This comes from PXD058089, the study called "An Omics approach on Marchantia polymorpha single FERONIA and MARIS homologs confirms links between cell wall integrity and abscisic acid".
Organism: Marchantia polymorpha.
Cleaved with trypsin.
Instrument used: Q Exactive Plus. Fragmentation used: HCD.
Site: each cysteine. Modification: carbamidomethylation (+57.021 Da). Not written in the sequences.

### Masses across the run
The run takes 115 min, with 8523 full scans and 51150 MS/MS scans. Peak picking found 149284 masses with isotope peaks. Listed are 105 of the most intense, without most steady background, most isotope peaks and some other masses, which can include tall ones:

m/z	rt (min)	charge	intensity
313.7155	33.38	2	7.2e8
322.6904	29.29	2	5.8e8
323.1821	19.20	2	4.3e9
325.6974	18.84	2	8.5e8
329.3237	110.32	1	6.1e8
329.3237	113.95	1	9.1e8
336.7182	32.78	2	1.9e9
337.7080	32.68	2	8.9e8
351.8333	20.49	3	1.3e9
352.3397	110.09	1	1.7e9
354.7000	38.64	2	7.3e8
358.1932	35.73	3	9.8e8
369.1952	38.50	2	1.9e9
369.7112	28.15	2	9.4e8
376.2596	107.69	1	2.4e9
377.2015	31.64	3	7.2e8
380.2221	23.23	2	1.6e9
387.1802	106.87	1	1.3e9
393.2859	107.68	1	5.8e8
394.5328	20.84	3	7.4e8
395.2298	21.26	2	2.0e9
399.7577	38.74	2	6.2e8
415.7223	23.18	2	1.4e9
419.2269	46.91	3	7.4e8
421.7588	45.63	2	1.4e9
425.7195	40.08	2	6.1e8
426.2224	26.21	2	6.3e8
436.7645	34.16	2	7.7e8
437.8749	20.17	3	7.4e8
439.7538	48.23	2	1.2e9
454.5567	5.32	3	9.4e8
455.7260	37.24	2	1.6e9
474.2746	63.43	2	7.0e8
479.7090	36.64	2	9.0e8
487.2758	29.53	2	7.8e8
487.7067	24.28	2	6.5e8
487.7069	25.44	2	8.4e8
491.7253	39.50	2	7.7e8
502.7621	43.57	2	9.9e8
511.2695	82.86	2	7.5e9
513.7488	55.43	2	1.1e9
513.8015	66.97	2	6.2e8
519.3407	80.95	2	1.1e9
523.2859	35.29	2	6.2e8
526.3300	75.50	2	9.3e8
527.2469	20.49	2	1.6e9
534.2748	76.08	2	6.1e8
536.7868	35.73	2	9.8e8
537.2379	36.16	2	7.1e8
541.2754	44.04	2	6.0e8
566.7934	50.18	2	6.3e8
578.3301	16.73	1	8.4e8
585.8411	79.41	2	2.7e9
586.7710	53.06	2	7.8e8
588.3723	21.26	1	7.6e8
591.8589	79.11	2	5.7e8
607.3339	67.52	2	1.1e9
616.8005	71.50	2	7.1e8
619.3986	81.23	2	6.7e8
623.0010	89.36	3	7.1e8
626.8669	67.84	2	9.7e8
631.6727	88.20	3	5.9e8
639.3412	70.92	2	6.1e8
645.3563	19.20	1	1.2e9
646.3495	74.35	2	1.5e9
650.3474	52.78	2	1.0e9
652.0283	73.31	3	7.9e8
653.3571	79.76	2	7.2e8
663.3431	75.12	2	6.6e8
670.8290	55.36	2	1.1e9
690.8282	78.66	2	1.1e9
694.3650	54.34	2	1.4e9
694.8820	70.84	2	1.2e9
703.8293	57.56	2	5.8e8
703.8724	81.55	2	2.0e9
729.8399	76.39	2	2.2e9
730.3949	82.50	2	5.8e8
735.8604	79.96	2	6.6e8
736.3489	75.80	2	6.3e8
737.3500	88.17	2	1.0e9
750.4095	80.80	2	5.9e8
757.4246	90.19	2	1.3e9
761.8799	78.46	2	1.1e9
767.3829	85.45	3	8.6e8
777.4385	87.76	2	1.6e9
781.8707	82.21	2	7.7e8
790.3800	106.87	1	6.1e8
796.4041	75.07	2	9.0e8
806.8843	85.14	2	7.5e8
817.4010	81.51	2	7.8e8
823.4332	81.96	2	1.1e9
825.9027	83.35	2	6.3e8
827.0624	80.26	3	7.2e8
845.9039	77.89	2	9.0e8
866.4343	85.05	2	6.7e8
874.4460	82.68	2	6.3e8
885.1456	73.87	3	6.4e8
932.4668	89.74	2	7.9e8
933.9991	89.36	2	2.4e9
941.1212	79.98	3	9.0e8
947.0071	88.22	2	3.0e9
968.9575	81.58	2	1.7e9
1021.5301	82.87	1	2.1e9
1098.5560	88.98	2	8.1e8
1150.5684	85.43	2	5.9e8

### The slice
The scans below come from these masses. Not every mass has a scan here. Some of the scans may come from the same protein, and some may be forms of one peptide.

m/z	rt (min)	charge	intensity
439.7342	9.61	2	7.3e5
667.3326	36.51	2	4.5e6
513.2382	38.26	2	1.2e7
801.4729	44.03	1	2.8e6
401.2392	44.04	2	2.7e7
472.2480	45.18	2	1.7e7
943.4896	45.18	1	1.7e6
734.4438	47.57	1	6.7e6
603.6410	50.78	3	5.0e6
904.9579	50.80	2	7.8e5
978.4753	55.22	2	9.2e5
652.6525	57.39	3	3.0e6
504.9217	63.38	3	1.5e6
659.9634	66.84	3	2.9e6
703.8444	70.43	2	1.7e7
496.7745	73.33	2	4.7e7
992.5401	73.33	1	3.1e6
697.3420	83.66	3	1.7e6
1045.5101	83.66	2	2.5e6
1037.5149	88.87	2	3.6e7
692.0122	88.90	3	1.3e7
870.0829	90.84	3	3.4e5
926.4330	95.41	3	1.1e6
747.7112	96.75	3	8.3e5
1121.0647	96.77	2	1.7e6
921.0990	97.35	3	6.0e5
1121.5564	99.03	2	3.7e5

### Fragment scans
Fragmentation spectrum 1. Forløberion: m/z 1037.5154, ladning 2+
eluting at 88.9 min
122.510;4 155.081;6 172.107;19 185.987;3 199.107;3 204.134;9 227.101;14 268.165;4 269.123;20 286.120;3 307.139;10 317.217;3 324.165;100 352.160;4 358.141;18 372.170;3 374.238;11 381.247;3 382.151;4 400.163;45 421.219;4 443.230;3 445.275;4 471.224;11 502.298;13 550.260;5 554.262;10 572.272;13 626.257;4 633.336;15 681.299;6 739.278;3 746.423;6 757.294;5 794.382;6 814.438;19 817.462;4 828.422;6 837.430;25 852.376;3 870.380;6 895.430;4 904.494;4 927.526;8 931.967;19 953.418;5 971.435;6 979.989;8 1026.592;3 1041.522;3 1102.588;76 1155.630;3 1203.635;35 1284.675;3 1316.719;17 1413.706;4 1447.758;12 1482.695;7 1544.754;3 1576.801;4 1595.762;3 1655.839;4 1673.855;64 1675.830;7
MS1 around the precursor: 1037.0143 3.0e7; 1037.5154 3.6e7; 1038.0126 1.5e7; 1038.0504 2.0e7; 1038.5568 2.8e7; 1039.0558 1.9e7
Annotated peaks: 155.081 internal GP, 199.107 internal TP, 204.134 y2, 227.101 internal PE, 269.123 b4, 286.120 internal PGM, 317.217 y3, 358.141 internal MPE, 372.170 a5, 374.238 y4, 382.151 b5-H2O, 400.163 b5, 443.230 internal MLTP, 445.275 y5, 471.224 internal PEML, 502.298 y6, 572.272 internal PEMLT, 626.257 b7, 633.336 y7, 746.423 y8, 757.294 b8, 817.462 y9, 828.422 y17-H2O²⁺, 837.430 y17²⁺, 852.376 b9-H2O, 870.380 b9, 904.494 y10, 953.418 b10-H2O, 971.435 b10, 979.989 y20²⁺, 1102.588 y12, 1203.635 y13, 1316.719 y14, 1447.758 y15, 1576.801 y16, 1655.839 y17-H2O, 1673.855 y17
Proposed peptides:
1) GGPGMPEMLTPTSAIMGAGLGK with an M+1 precursor | 90%
From: dihydroxy-acid dehydratase (AXG93_2482s1050, A0A176VD05)

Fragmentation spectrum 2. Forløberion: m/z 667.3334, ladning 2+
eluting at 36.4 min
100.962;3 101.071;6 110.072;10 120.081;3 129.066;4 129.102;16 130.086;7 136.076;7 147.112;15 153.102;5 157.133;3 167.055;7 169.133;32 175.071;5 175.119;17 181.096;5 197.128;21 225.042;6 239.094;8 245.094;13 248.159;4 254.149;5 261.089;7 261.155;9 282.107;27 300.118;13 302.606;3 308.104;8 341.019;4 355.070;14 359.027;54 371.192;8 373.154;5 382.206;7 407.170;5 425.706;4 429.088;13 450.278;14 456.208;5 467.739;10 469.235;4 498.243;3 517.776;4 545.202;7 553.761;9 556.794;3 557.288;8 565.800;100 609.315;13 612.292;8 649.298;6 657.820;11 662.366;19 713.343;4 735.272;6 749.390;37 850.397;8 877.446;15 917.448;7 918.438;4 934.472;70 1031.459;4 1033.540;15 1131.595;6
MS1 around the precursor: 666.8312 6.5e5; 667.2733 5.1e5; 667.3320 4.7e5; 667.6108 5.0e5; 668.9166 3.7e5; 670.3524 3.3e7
Annotated peaks: 101.071 Q immonium, 120.081 F immonium, 169.133 internal PV-CO, 175.071 a2, 175.119 y1, 197.128 internal PV, 254.149 internal PVG, 282.107 b3-H2O, 300.118 b3, 382.206 internal PVGQ, 450.278 y3, 456.208 b5, 467.739 y8²⁺, 469.235 internal PVGQS, 556.794 y10-H2O²⁺, 557.288 y10-NH3²⁺, 565.800 y10²⁺, 609.315 y11²⁺, 657.820 precursor-H2O²⁺, 662.366 y5, 749.390 y6, 877.446 y7, 917.448 y8-NH3, 934.472 y8, 1033.540 y9
Proposed peptides:
1) DSPVGQSPDFKR with an M+1 precursor | 99%
From: leucine--tRNA ligase (AXG93_2423s1010, A0A176VR86)

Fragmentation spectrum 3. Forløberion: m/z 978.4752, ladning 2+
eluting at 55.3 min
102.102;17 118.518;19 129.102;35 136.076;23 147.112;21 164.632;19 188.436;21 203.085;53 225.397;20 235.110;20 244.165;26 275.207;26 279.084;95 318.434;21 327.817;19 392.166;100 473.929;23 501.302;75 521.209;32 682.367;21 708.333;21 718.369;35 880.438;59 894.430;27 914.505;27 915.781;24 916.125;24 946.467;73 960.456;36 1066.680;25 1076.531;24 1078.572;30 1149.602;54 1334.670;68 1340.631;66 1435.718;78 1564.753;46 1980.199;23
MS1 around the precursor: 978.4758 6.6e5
Annotated peaks: 129.102 y1-H2O, 136.076 Y immonium, 147.112 y1, 275.207 y2, 279.084 b2, 392.166 b3, 501.302 y4, 521.209 b4, 718.369 y13²⁺, 880.438 y7, 946.467 precursor-CH4SO²⁺, 1078.572 y9, 1149.602 y10, 1334.670 y12, 1435.718 y13
Proposed peptides:
1) M(ox)MLETGQAVVYSEPEKK | 50%
2) MM(ox)LETGQAVVYSEPEKK | 45%
Same sequence; the site is what is uncertain.
From: leucine--tRNA ligase (AXG93_2423s1010, A0A176VR86)

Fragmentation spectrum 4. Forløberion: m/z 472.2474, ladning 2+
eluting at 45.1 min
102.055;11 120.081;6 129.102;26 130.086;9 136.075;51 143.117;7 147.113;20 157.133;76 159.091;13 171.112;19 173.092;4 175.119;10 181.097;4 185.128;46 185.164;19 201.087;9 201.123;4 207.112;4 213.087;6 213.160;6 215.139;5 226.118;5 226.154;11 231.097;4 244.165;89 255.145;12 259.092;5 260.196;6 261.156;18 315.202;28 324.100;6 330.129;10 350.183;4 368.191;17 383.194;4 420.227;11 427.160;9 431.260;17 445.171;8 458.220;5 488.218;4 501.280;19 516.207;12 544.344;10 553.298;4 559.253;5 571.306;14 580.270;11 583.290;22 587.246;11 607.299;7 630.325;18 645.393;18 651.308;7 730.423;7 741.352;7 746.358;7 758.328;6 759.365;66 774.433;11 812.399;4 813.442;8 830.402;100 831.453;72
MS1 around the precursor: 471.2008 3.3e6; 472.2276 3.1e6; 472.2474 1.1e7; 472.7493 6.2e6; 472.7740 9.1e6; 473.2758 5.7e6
Annotated peaks: 102.055 E immonium, 129.102 y1-H2O, 130.086 y1-NH3, 147.113 y1, 157.133 a2, 159.091 W immonium, 173.092 internal AE-CO, 185.128 b2, 201.087 internal AE, 226.154 y2-H2O, 231.097 internal EE-CO, 244.165 y2, 259.092 internal EE, 315.202 y3, 330.129 internal AEE, 427.160 internal EEW-H2O, 445.171 internal EEW, 501.280 y4, 516.207 internal AEEW, 630.325 y5, 741.352 y6-H2O, 759.365 y6, 812.399 y7-H2O, 830.402 y7
Proposed peptides:
1) IAEEWAPK | 99%
From: N-acyl-L-amino-acid amidohydrolase (AXG93_369s1420, A0A176VSP2)
Probably mixed in: IGETLGINK/2 at m/z 472.77, with 171.112 b2, 261.156 y2, 431.260 y4, 544.344 y5, 571.306 b6, 645.393 y6, 774.433 y7, 831.453 y8

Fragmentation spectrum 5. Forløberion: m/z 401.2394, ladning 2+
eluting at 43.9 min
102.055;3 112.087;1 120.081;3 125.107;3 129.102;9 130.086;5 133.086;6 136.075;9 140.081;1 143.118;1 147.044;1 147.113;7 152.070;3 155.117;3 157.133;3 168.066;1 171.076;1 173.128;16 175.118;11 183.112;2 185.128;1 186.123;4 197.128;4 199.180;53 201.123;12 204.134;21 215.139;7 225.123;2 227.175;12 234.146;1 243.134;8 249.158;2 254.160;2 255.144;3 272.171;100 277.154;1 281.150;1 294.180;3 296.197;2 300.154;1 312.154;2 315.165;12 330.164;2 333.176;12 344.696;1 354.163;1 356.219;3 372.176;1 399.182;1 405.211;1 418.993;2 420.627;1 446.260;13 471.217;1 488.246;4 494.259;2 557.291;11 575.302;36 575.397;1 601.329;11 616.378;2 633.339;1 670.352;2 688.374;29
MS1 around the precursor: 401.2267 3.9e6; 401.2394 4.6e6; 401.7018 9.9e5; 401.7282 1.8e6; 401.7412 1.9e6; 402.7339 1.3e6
Annotated peaks: 102.055 E immonium, 129.102 y1-H2O, 130.086 y1-NH3, 147.113 y1, 186.123 y2-H2O, 199.180 a2, 204.134 y2, 227.175 b2, 300.154 internal IEG, 315.165 y3-H2O, 333.176 y3, 344.696 y6²⁺, 354.163 internal EIE-H2O, 356.219 b3, 372.176 internal EIE, 446.260 y4, 557.291 y5-H2O, 575.302 y5
Proposed peptides:
1) LLEIEGK | 95%
From: leucine--tRNA ligase (AXG93_2423s1010, A0A176VR86)

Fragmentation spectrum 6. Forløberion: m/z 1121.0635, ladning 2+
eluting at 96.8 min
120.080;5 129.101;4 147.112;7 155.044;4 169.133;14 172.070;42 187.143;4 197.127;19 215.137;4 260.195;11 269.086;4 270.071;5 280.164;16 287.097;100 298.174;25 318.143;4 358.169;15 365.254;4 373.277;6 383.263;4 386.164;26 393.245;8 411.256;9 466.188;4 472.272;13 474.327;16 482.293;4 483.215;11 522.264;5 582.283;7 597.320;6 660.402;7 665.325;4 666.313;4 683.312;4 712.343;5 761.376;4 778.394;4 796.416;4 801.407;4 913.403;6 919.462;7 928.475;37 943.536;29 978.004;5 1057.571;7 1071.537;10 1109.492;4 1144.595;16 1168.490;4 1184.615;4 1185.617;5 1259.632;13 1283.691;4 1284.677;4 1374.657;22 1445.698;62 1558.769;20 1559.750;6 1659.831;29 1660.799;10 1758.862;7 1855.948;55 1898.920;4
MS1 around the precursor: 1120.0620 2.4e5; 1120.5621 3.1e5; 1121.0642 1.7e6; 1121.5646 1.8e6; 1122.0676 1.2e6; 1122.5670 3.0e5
Annotated peaks: 129.101 y1-H2O, 147.112 y1, 155.044 b2-NH3, 169.133 internal VP-CO, 172.070 b2, 187.143 internal TI-CO, 197.127 internal VP, 215.137 internal TI, 260.195 y2, 269.086 b3-H2O, 270.071 b3-NH3, 280.164 internal PVT-H2O, 287.097 b3, 298.174 internal PVT, 358.169 a4, 373.277 y3, 386.164 b4, 411.256 internal PVTI, 466.188 b5-NH3, 474.327 y4, 482.293 internal PVTIA, 483.215 b5, 582.283 b6, 597.320 internal PVTIAD, 660.402 y5, 665.325 b7-H2O, 666.313 b7-NH3, 778.394 b8-H2O, 796.416 b8, 919.462 y16-H2O²⁺, 928.475 y16²⁺, 943.536 y7, 978.004 y17²⁺, 1057.571 y8, 1144.595 y9, 1259.632 y10, 1374.657 y11, 1445.698 y12, 1558.769 y13, 1659.831 y14, 1855.948 y16
Proposed peptides:
1) NGDVPVTIADDSNPWWTLLK | 99%
From: N-acyl-L-amino-acid amidohydrolase (AXG93_369s1420, A0A176VSP2)

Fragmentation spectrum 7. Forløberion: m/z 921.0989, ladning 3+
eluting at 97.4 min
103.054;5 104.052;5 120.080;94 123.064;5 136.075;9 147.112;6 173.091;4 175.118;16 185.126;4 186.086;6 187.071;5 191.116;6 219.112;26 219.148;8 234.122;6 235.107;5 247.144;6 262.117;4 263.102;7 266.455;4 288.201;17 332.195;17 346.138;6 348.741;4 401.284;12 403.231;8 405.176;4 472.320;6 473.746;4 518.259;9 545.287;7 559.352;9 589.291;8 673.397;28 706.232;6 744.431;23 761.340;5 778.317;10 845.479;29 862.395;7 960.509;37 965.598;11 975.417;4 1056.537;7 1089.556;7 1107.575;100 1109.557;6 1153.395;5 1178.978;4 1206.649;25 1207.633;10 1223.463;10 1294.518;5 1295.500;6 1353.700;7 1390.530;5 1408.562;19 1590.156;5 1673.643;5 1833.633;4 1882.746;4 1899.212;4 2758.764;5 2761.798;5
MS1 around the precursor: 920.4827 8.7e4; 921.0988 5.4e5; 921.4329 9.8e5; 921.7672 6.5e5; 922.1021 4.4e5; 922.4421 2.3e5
Annotated peaks: 104.052 M immonium, 120.080 F immonium, 173.091 internal TA, 175.118 y1, 185.126 internal AL, 186.086 internal AN, 187.071 internal AD, 191.116 a2, 219.112 b2, 219.148 internal FV-CO, 234.122 internal NF-CO, 235.107 internal FD-CO, 247.144 internal FV, 262.117 internal NF, 263.102 internal FD, 288.201 y2, 332.195 b3, 401.284 y3, 403.231 b4, 472.320 y4, 518.259 b5, 545.287 y10-H2O²⁺, 559.352 y5, 589.291 b6, 673.397 y6, 744.431 y7, 761.340 b8, 845.479 y8, 862.395 b9, 960.509 y9, 975.417 b10-H2O, 1089.556 y10-H2O, 1107.575 y10, 1206.649 y11, 1294.518 b13, 1353.700 y12, 1408.562 b14
Proposed peptides:
1) FALADAGDTMDDANFVFDTANSAILR | 99%
From: leucine--tRNA ligase (AXG93_2423s1010, A0A176VR86)

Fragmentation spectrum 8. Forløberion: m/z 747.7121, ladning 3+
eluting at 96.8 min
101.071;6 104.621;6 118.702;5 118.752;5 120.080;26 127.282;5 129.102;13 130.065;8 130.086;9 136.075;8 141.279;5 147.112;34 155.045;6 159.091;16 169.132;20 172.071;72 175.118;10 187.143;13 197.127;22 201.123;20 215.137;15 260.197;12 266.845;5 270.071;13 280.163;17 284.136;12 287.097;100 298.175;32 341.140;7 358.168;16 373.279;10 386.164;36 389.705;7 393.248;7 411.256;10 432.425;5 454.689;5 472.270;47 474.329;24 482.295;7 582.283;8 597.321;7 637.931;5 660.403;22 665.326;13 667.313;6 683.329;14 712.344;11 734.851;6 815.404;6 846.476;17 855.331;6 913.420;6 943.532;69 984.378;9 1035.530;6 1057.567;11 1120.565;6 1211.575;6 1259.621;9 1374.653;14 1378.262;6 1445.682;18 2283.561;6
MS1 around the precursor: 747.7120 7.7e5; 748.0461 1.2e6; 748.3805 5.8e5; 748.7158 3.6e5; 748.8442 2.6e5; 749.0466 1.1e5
The same neutral mass as scan 6, at another charge and at about the same time. Recurring here: scan 6's y3, y4, y5, y7, y8, y10, y11 and y12.
Annotated peaks: 129.102 y1-H2O, 130.086 y1-NH3, 147.112 y1, 155.045 b2-NH3, 159.091 W immonium, 169.132 internal VP-CO, 172.071 b2, 187.143 y3²⁺, 197.127 internal VP, 201.123 internal VT, 215.137 internal TI, 260.197 y2, 270.071 b3-NH3, 280.163 internal PVT-H2O, 284.136 internal PW, 287.097 b3, 298.175 internal PVT, 358.168 a4, 373.279 y3, 386.164 b4, 411.256 internal PVTI, 472.270 y7²⁺, 474.329 y4, 482.295 internal PVTIA, 582.283 b6, 597.321 internal PVTIAD, 660.403 y5, 665.326 b7-H2O, 683.329 b7, 846.476 y6, 943.532 y7, 1035.530 y18²⁺, 1057.567 y8, 1259.621 y10, 1374.653 y11, 1445.682 y12
Proposed peptides:
1) NGDVPVTIADDSNPWWTLLK | 99%
From: N-acyl-L-amino-acid amidohydrolase (AXG93_369s1420, A0A176VSP2)

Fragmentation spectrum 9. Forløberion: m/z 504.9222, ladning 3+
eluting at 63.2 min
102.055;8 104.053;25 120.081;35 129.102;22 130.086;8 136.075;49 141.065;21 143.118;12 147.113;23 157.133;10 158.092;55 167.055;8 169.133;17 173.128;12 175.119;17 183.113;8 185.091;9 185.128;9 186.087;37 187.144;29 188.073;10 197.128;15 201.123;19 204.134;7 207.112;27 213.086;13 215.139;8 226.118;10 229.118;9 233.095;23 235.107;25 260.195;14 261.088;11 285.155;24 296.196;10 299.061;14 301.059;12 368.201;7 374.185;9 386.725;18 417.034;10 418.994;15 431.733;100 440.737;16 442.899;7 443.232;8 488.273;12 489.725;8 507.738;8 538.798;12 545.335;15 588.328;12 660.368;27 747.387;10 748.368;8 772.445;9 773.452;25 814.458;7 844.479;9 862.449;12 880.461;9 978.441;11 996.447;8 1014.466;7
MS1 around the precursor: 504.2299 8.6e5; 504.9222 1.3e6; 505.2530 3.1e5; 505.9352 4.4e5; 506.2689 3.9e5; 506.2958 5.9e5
Annotated peaks: nothing assigned
Proposed peptides: no peptide assigned

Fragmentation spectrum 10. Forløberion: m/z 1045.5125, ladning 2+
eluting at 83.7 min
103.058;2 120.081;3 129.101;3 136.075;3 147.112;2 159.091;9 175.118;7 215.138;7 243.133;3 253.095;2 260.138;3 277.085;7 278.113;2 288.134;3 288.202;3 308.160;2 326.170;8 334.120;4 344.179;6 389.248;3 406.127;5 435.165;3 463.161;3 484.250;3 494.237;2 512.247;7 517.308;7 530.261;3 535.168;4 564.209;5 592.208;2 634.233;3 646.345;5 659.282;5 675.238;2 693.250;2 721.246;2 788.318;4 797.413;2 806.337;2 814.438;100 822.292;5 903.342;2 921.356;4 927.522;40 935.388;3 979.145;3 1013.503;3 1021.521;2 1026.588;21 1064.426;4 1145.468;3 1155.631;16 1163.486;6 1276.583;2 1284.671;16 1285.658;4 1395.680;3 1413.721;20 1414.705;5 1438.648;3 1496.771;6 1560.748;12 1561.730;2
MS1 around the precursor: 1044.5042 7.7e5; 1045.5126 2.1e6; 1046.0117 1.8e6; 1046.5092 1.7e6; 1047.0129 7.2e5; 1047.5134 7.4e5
Annotated peaks: 159.091 W immonium, 175.118 y1, 215.138 a2, 243.133 b2, 260.138 internal TW-CO, 277.085 internal M(ox)E, 288.134 internal TW, 288.202 y2, 326.170 b3-H2O, 334.120 internal WM(ox), 344.179 b3, 389.248 y3, 406.127 internal M(ox)EE, 435.165 internal TWM(ox), 463.161 internal WM(ox)E, 512.247 b4-H2O, 517.308 y4, 530.261 b4, 535.168 internal M(ox)EEE, 564.209 internal TWM(ox)E, 592.208 internal WM(ox)EE, 646.345 y5, 659.282 b5-H2O, 788.318 b6-H2O, 797.413 y7-NH3, 806.337 b6, 814.438 y7, 927.522 y8, 1013.503 precursor-CH4SO²⁺, 1026.588 y9, 1064.426 b8, 1145.468 b9-H2O, 1155.631 y10, 1163.486 b9, 1276.583 b10, 1284.671 y11, 1413.721 y12, 1560.748 y13
Proposed peptides:
1) EITWM(ox)EEEVLPAEQTLR | 99%
From: leucine--tRNA ligase (AXG93_2423s1010, A0A176VR86)

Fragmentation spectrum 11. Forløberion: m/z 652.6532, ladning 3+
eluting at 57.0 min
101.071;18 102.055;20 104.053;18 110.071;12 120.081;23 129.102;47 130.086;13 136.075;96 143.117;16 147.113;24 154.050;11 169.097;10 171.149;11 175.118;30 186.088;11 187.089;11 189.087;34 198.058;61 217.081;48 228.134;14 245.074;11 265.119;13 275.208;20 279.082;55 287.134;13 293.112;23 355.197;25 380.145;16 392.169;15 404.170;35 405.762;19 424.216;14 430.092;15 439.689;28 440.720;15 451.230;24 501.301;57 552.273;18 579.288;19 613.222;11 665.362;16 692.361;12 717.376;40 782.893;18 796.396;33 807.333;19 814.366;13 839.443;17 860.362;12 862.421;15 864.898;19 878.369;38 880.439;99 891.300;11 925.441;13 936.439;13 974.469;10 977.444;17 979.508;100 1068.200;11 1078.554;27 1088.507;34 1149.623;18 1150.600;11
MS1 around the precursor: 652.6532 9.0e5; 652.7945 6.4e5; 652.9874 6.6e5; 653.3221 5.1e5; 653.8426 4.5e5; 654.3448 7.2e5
Annotated peaks: 101.071 Q immonium, 102.055 E immonium, 104.053 M immonium, 129.102 y1-H2O, 130.086 y1-NH3, 136.075 Y immonium, 147.113 y1, 186.088 internal GQ, 189.087 internal SE-CO, 217.081 internal SE, 275.208 y2, 279.082 b2, 287.134 internal TGQ, 355.197 internal PEK, 380.145 internal YSE, 392.169 b3, 440.720 y7²⁺, 501.301 y4, 717.376 y6, 782.893 y14²⁺, 807.333 b7, 839.443 y15²⁺, 860.362 b8-H2O, 862.421 y7-H2O, 878.369 b8, 880.439 y7, 977.444 b9, 979.508 y8, 1149.623 y10
Proposed peptides:
1) M(ox)MLETGQAVVYSEPEKK | 85%
2) MM(ox)LETGQAVVYSEPEKK | 15%
Same sequence; the site is what is uncertain.
From: leucine--tRNA ligase (AXG93_2423s1010, A0A176VR86)

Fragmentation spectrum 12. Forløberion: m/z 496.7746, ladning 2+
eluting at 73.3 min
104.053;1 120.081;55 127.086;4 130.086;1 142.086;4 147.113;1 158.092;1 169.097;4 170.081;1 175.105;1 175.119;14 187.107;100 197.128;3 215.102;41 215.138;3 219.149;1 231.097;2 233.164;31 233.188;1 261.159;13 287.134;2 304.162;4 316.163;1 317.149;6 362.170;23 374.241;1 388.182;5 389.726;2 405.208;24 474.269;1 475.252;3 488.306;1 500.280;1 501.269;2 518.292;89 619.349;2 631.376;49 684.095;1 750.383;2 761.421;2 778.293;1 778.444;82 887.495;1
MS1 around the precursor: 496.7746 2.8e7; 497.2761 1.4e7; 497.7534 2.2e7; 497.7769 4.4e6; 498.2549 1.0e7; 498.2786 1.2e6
Annotated peaks: 120.081 F immonium, 158.092 y1-NH3, 175.119 y1, 187.107 a2, 197.128 internal IT-H2O, 215.102 b2, 215.138 internal IT, 231.097 internal TE, 233.164 internal FI-CO, 261.159 internal FI, 287.134 y2-NH3, 304.162 y2, 362.170 b3, 374.241 internal FII, 388.182 y3-NH3, 389.726 y6²⁺, 405.208 y3, 475.252 b4, 500.280 y4-H2O, 501.269 y4-NH3, 518.292 y4, 631.376 y5, 761.421 y6-NH3, 778.444 y6
Proposed peptides:
1) DVFIITER | 99%
From: leucine--tRNA ligase (AXG93_2423s1010, A0A176VR86)

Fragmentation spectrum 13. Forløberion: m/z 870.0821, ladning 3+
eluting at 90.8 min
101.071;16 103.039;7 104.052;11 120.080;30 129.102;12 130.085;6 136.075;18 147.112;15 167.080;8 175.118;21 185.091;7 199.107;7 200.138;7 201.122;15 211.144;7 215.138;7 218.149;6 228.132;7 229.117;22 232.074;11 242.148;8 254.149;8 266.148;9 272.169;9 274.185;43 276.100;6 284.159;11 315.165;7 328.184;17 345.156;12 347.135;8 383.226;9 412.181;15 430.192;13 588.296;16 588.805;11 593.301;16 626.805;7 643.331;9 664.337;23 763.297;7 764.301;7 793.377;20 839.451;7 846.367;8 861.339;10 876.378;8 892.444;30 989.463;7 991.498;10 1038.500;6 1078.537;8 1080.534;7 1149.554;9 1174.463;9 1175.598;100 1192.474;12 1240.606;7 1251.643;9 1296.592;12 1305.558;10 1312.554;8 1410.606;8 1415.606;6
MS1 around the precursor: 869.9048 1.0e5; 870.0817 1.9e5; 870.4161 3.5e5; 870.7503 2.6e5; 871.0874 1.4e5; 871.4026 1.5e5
Annotated peaks: 101.071 Q immonium, 104.052 M immonium, 120.080 F immonium, 167.080 internal SP-H2O, 175.118 y1, 185.091 internal SP, 199.107 internal PT, 200.138 internal NI-CO, 201.122 internal VE-CO, 228.132 internal NI, 229.117 internal VE, 242.148 internal IQ, 266.148 internal PSV-H2O, 274.185 y2, 284.159 internal PSV, 328.184 internal VVE, 347.135 internal TMN, 383.226 internal PSVV, 412.181 b5-H2O, 430.192 b5, 588.296 y11²⁺, 593.301 y5, 643.331 y12-H2O²⁺, 664.337 y6, 793.377 y7, 846.367 b9, 892.444 y8, 991.498 y9, 1078.537 y10, 1174.463 b12-H2O, 1175.598 y11, 1192.474 b12, 1305.558 b13, 1415.606 b14-H2O
Proposed peptides:
1) SGSPTPDGFTMNIQPSVVEAGFDVR | 99%
From: N-acyl-L-amino-acid amidohydrolase (AXG93_369s1420, A0A176VSP2)

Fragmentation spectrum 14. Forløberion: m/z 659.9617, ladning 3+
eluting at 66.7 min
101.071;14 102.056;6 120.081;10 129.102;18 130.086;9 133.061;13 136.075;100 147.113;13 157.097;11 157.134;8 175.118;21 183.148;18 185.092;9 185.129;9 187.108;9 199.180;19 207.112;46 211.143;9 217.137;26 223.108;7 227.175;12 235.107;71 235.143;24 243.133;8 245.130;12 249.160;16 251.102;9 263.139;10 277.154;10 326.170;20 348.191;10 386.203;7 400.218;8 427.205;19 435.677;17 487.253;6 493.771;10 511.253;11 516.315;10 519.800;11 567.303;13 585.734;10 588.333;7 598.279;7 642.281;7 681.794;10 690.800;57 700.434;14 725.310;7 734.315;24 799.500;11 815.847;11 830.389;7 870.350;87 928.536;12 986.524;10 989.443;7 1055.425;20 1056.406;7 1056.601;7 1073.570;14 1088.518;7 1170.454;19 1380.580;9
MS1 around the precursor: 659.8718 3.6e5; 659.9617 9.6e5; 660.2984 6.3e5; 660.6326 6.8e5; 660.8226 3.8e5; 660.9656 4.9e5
Annotated peaks: 101.071 Q immonium, 136.075 Y immonium, 157.097 internal SP-CO, 157.134 internal AI-CO, 175.118 y1, 183.148 internal PL-CO, 185.092 internal SP, 185.129 internal AI, 207.112 a2, 211.143 internal PL, 223.108 internal YS-CO, 235.107 b2, 249.160 internal IY-CO, 251.102 internal YS, 277.154 internal IY, 326.170 internal PLD, 348.191 b3, 427.205 y3, 435.677 y7²⁺, 511.253 b4, 585.734 y10²⁺, 598.279 b5, 642.281 y11²⁺, 681.794 y12-H2O²⁺, 690.800 y12²⁺, 725.310 y13-H2O²⁺, 734.315 y13²⁺, 815.847 y14²⁺, 870.350 y7, 989.443 precursor²⁺, 1055.425 y9, 1170.454 y10, 1380.580 y12
Proposed peptides:
1) YAIYSPLDGQPCADHDR | 99%
From: leucine--tRNA ligase (AXG93_2423s1010, A0A176VR86)
Probably mixed in: YVQEVALLQQK/2 at m/z 659.87, with 147.113 y1, 263.139 b2, 516.315 y4, 700.434 y6, 799.500 y7, 1056.601 y9

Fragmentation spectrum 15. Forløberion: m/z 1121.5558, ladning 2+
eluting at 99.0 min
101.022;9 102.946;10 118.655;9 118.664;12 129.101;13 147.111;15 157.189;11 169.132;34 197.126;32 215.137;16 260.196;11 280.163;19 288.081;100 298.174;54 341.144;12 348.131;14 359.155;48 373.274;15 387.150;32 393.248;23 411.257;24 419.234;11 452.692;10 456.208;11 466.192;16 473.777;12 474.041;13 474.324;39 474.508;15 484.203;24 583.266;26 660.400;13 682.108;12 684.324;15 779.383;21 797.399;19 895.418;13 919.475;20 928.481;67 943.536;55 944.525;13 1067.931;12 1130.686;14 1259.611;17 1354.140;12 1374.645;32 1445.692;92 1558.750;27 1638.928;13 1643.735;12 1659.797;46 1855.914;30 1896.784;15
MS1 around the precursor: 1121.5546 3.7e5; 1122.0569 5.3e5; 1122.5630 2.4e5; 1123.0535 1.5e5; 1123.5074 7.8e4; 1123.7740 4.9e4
Compared with scan 8, the neutral mass is about 0.98 Da heavier. Recurring here: that scan's y2, y3, y4, y5, y7, y10, y11 and y12. Shifted by that mass: scan 8's b3 to 288.081, b4 to 387.150, b6 to 583.266, b7 to 684.324.
Annotated peaks: 129.101 y1-H2O, 147.111 y1, 169.132 internal VP-CO, 197.126 internal VP, 215.137 internal TI, 260.196 y2, 280.163 internal PVT-H2O, 288.081 b3, 298.174 internal PVT, 359.155 a4, 373.274 y3, 387.150 b4, 411.257 internal PVTI, 456.208 a5, 466.192 b5-H2O, 474.324 y4, 484.203 b5, 583.266 b6, 660.400 y5, 684.324 b7, 779.383 b8-H2O, 797.399 b8, 919.475 y16-H2O²⁺, 928.481 y16²⁺, 943.536 y7, 1259.611 y10, 1374.645 y11, 1445.692 y12, 1558.750 y13, 1659.797 y14, 1855.914 y16
Proposed peptides:
1) N(deam)GDVPVTIADDSNPWWTLLK | 99%
From: N-acyl-L-amino-acid amidohydrolase (AXG93_369s1420, A0A176VSP2)

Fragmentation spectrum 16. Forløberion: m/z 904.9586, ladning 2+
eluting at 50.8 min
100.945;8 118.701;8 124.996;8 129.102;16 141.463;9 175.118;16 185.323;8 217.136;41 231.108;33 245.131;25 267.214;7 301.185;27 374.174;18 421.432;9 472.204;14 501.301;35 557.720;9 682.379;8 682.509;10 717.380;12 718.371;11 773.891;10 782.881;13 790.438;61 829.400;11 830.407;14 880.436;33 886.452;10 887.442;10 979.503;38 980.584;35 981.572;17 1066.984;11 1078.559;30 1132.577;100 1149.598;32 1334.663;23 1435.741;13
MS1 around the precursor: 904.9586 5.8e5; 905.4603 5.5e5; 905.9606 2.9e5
Relative to scan 11, the neutral mass is about 147.04 Da lighter. Shared peaks include scan 11's y4, y6, y7, y8, y10 and y14²⁺. Moved by the same mass: scan 11's b3 to 245.131 (b2 here), b9 to 830.407 (b8 here).
Annotated peaks: 129.102 y1-H2O, 217.136 a2, 245.131 b2, 374.174 b3, 501.301 y4, 717.380 y6, 718.371 y13²⁺, 773.891 y14-H2O²⁺, 782.881 y14²⁺, 830.407 b8, 880.436 y7, 979.503 y8, 1078.559 y9, 1132.577 y10-NH3, 1149.598 y10, 1435.741 y13
Proposed peptides:
1) MLETGQAVVYSEPEKK | 99%
From: leucine--tRNA ligase (AXG93_2423s1010, A0A176VR86)

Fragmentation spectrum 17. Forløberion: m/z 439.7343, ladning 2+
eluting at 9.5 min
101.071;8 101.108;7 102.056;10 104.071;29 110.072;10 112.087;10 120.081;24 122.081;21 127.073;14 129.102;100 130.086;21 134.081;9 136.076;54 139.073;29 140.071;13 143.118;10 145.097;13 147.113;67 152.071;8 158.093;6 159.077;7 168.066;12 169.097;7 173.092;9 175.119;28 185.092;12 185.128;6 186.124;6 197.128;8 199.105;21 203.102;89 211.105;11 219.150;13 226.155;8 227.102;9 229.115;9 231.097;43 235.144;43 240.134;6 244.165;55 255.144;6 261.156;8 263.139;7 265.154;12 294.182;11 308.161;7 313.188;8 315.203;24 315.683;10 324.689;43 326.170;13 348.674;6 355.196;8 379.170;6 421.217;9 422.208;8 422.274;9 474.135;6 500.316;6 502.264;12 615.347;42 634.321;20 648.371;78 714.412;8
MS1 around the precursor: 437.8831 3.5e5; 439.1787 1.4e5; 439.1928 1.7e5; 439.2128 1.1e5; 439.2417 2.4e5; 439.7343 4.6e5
Annotated peaks: 101.108 K immonium, 102.056 E immonium, 120.081 F immonium, 129.102 y1-H2O, 130.086 y1-NH3, 147.113 y1, 203.102 a2, 231.097 b2, 294.182 y2, 315.683 y5-H2O²⁺, 324.689 y5²⁺, 355.196 internal PEK, 422.274 y3, 502.264 internal PEKF, 648.371 y5
Proposed peptides:
1) TEPEKFK | 45%
2) other | 55%
From: leucine--tRNA ligase (AXG93_2423s1010, A0A176VR86), if the peptide is right

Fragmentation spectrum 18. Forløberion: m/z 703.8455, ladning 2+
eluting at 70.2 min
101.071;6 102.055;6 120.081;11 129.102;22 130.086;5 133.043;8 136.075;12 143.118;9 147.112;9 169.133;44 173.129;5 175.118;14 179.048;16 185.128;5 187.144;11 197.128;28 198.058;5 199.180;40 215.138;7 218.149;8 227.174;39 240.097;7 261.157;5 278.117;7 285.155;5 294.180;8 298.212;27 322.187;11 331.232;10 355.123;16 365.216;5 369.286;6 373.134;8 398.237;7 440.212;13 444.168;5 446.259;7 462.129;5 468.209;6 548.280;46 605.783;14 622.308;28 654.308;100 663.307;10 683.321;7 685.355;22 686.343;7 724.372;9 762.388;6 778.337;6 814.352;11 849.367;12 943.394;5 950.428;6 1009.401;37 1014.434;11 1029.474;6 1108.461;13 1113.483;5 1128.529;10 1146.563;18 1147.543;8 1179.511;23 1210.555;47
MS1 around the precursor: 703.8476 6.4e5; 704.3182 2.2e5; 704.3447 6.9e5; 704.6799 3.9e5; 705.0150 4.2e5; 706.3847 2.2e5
Annotated peaks: 102.055 E immonium, 120.081 F immonium, 129.102 y1-H2O, 130.086 y1-NH3, 147.112 y1, 169.133 a2, 197.128 b2, 261.157 y2, 294.180 b3, 365.216 internal PPVA, 605.783 y11²⁺, 622.308 y12-CH4SO²⁺, 654.308 y12²⁺, 683.321 y6, 724.372 b7, 814.352 y7, 943.394 y8, 1014.434 y9, 1128.529 b11-H2O, 1146.563 y11-CH4SO, 1210.555 y11
Proposed peptides:
1) VPPVAEMGAFM(ox)NK | 90%
2) VPPVAEM(ox)GAFMNK | 5%
Same sequence; the site is what is uncertain.
From: N-acyl-L-amino-acid amidohydrolase (AXG93_369s1420, A0A176VSP2)
Probably mixed in: IIAVCADDPEFR/2 at m/z 703.34, with 175.118 y1, 227.174 b2, 298.212 b3, 322.187 y2, 548.280 y4, 663.307 y5, 778.337 y6, 849.367 y7, 1009.401 y8, 1179.511 y10

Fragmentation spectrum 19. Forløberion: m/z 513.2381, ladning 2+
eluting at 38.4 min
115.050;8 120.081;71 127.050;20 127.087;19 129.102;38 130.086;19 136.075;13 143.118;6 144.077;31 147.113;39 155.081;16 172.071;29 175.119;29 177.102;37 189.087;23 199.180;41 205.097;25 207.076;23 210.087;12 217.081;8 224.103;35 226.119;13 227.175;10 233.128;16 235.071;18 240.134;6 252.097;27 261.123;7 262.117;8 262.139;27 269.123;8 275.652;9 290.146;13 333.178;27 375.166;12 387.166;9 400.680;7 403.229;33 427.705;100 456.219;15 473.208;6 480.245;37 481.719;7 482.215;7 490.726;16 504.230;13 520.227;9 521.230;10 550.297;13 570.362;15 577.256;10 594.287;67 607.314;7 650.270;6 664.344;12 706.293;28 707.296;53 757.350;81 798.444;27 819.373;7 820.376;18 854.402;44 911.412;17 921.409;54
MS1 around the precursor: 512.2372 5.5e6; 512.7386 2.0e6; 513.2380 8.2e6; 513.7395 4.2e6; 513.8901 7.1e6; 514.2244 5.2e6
Annotated peaks: 120.081 F immonium, 127.087 internal GP-CO, 129.102 y1-H2O, 130.086 y1-NH3, 136.075 Y immonium, 144.077 a2, 147.113 y1, 155.081 internal GP, 172.071 b2, 233.128 internal PY-CO, 252.097 b3-NH3, 261.123 internal PY, 262.117 internal NF, 262.139 y2, 269.123 b3, 333.178 y3, 375.166 internal PYN, 427.705 y7²⁺, 456.219 y8²⁺, 480.245 y4, 504.230 precursor-H2O²⁺, 577.256 y5-NH3, 594.287 y5, 757.350 y6, 854.402 y7
Proposed peptides:
1) NGPYNFADK | 99%
From: leucine--tRNA ligase (AXG93_2423s1010, A0A176VR86)
Probably mixed in: SEEKDDGDGGFLDR/3 at m/z 513.89, with 175.119 y1, 217.081 b2, 290.146 y2, 403.229 y3, 550.297 y4, 607.314 y5, 664.344 y6

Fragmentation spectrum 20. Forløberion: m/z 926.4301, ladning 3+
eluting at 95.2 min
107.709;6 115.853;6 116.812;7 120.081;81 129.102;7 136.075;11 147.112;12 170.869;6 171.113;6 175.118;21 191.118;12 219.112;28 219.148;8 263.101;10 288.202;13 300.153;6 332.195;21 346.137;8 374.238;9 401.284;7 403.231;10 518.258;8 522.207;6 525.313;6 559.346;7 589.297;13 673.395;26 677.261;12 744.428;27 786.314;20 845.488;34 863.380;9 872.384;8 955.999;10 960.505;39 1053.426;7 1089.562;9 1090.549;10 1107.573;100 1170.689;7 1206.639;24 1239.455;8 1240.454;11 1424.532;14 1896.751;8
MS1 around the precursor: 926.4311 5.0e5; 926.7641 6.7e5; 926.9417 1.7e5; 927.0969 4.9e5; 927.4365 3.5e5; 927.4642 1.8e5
Against scan 7, this peptide measures about 15.99 Da heavier. Shared peaks include scan 7's y2, y3, y6, y7, y8, y9, y10 and y11.
Annotated peaks: 120.081 F immonium, 175.118 y1, 191.118 a2, 219.112 b2, 263.101 internal FD, 288.202 y2, 300.153 internal LAD, 332.195 b3, 401.284 y3, 403.231 b4, 518.258 b5, 589.297 b6, 673.395 y6, 744.428 y7, 845.488 y8, 960.505 y9, 1089.562 y10-H2O, 1090.549 y10-NH3, 1107.573 y10, 1206.639 y11
Proposed peptides:
1) FALADAGDTM(ox)DDANFVFDTANSAILR | 99%
From: leucine--tRNA ligase (AXG93_2423s1010, A0A176VR86)

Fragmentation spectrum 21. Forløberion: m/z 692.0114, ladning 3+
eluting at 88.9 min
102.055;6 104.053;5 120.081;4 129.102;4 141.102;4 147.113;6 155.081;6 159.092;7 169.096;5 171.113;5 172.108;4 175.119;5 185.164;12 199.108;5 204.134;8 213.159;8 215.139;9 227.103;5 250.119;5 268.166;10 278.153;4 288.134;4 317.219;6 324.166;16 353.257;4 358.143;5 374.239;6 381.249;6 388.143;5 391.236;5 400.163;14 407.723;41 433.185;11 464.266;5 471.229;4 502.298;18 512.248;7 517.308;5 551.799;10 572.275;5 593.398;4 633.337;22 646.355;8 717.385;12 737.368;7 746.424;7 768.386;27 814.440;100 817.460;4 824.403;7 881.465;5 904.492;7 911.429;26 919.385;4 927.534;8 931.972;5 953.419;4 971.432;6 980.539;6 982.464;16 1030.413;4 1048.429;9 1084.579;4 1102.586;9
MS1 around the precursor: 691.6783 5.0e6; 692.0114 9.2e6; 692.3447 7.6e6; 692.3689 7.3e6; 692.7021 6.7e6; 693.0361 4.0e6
Compared with scan 10, this peptide measures about 16.00 Da lighter. Recurring here: scan 10's y1, y4, y5, y7 and y8. Moved by the same mass: that scan's b8 to 1048.429.
Annotated peaks: 102.055 a1, 104.053 M immonium, 159.092 W immonium, 175.119 y1, 215.139 a2, 381.249 internal VLPA, 407.723 y7²⁺, 464.266 y8²⁺, 512.248 b4-H2O, 517.308 y4, 646.355 y5, 717.385 y6, 814.440 y7, 919.385 b7, 927.534 y8, 1030.413 b8-H2O, 1048.429 b8
Proposed peptides:
1) EITWMEEEVLPAEQTLR | 99%
From: leucine--tRNA ligase (AXG93_2423s1010, A0A176VR86)
Probably mixed in: GGPGMPEMLTPTSAIMGAGLGK/3 at m/z 691.68, with 147.113 y1, 204.134 y2, 317.219 y3, 374.239 y4, 400.163 b5, 502.298 y6, 633.337 y7, 746.424 y8, 817.460 y9, 904.492 y10, 971.432 b10, 1102.586 y12

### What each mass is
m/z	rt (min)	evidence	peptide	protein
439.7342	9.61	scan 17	TEPEKFK (only a guess)	leucine--tRNA ligase (A0A176VR86), if the peptide is right
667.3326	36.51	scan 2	DSPVGQSPDFKR with an M+1 precursor	leucine--tRNA ligase (A0A176VR86)
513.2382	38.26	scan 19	NGPYNFADK	leucine--tRNA ligase (A0A176VR86)
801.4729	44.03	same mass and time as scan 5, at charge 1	LLEIEGK	leucine--tRNA ligase (A0A176VR86)
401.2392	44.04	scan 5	LLEIEGK	leucine--tRNA ligase (A0A176VR86)
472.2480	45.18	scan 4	IAEEWAPK	N-acyl-L-amino-acid amidohydrolase (A0A176VSP2)
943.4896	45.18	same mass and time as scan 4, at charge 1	IAEEWAPK	N-acyl-L-amino-acid amidohydrolase (A0A176VSP2)
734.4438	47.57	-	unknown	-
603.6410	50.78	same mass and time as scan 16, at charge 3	MLETGQAVVYSEPEKK	leucine--tRNA ligase (A0A176VR86)
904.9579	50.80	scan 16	MLETGQAVVYSEPEKK	leucine--tRNA ligase (A0A176VR86)
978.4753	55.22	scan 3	M(ox)MLETGQAVVYSEPEKK (site uncertain)	leucine--tRNA ligase (A0A176VR86)
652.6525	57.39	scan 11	M(ox)MLETGQAVVYSEPEKK (site uncertain)	leucine--tRNA ligase (A0A176VR86)
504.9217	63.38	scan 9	unknown	-
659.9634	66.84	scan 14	YAIYSPLDGQPCADHDR	leucine--tRNA ligase (A0A176VR86)
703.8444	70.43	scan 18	VPPVAEMGAFM(ox)NK (site uncertain)	N-acyl-L-amino-acid amidohydrolase (A0A176VSP2)
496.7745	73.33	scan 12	DVFIITER	leucine--tRNA ligase (A0A176VR86)
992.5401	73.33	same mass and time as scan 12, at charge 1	DVFIITER	leucine--tRNA ligase (A0A176VR86)
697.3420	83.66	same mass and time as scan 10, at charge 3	EITWM(ox)EEEVLPAEQTLR	leucine--tRNA ligase (A0A176VR86)
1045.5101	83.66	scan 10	EITWM(ox)EEEVLPAEQTLR	leucine--tRNA ligase (A0A176VR86)
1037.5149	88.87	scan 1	GGPGMPEMLTPTSAIMGAGLGK with an M+1 precursor	dihydroxy-acid dehydratase (A0A176VD05)
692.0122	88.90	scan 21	EITWMEEEVLPAEQTLR	leucine--tRNA ligase (A0A176VR86)
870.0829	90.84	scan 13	SGSPTPDGFTMNIQPSVVEAGFDVR	N-acyl-L-amino-acid amidohydrolase (A0A176VSP2)
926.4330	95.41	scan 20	FALADAGDTM(ox)DDANFVFDTANSAILR	leucine--tRNA ligase (A0A176VR86)
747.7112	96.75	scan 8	NGDVPVTIADDSNPWWTLLK	N-acyl-L-amino-acid amidohydrolase (A0A176VSP2)
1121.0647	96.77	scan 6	NGDVPVTIADDSNPWWTLLK	N-acyl-L-amino-acid amidohydrolase (A0A176VSP2)
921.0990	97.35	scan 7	FALADAGDTMDDANFVFDTANSAILR	leucine--tRNA ligase (A0A176VR86)
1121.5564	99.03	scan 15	N(deam)GDVPVTIADDSNPWWTLLK	N-acyl-L-amino-acid amidohydrolase (A0A176VSP2)

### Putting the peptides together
- Scans 2, 3, 5, 7, 10, 11, 12, 14, 16, 19, 20 and 21: 9 peptides of leucine--tRNA ligase (AXG93_2423s1010, A0A176VR86). These scans cover residues 39-45, 265-281, 350-357, 525-541, 764-789, 793-818 and 1005-1016 of its 1131 residues. Scan 17 may belong here too.
- Scans 4, 6, 8, 13, 15 and 18: 4 peptides of N-acyl-L-amino-acid amidohydrolase (AXG93_369s1420, A0A176VSP2). These scans cover residues 284-321, 323-330 and 346-365 of its 456 residues.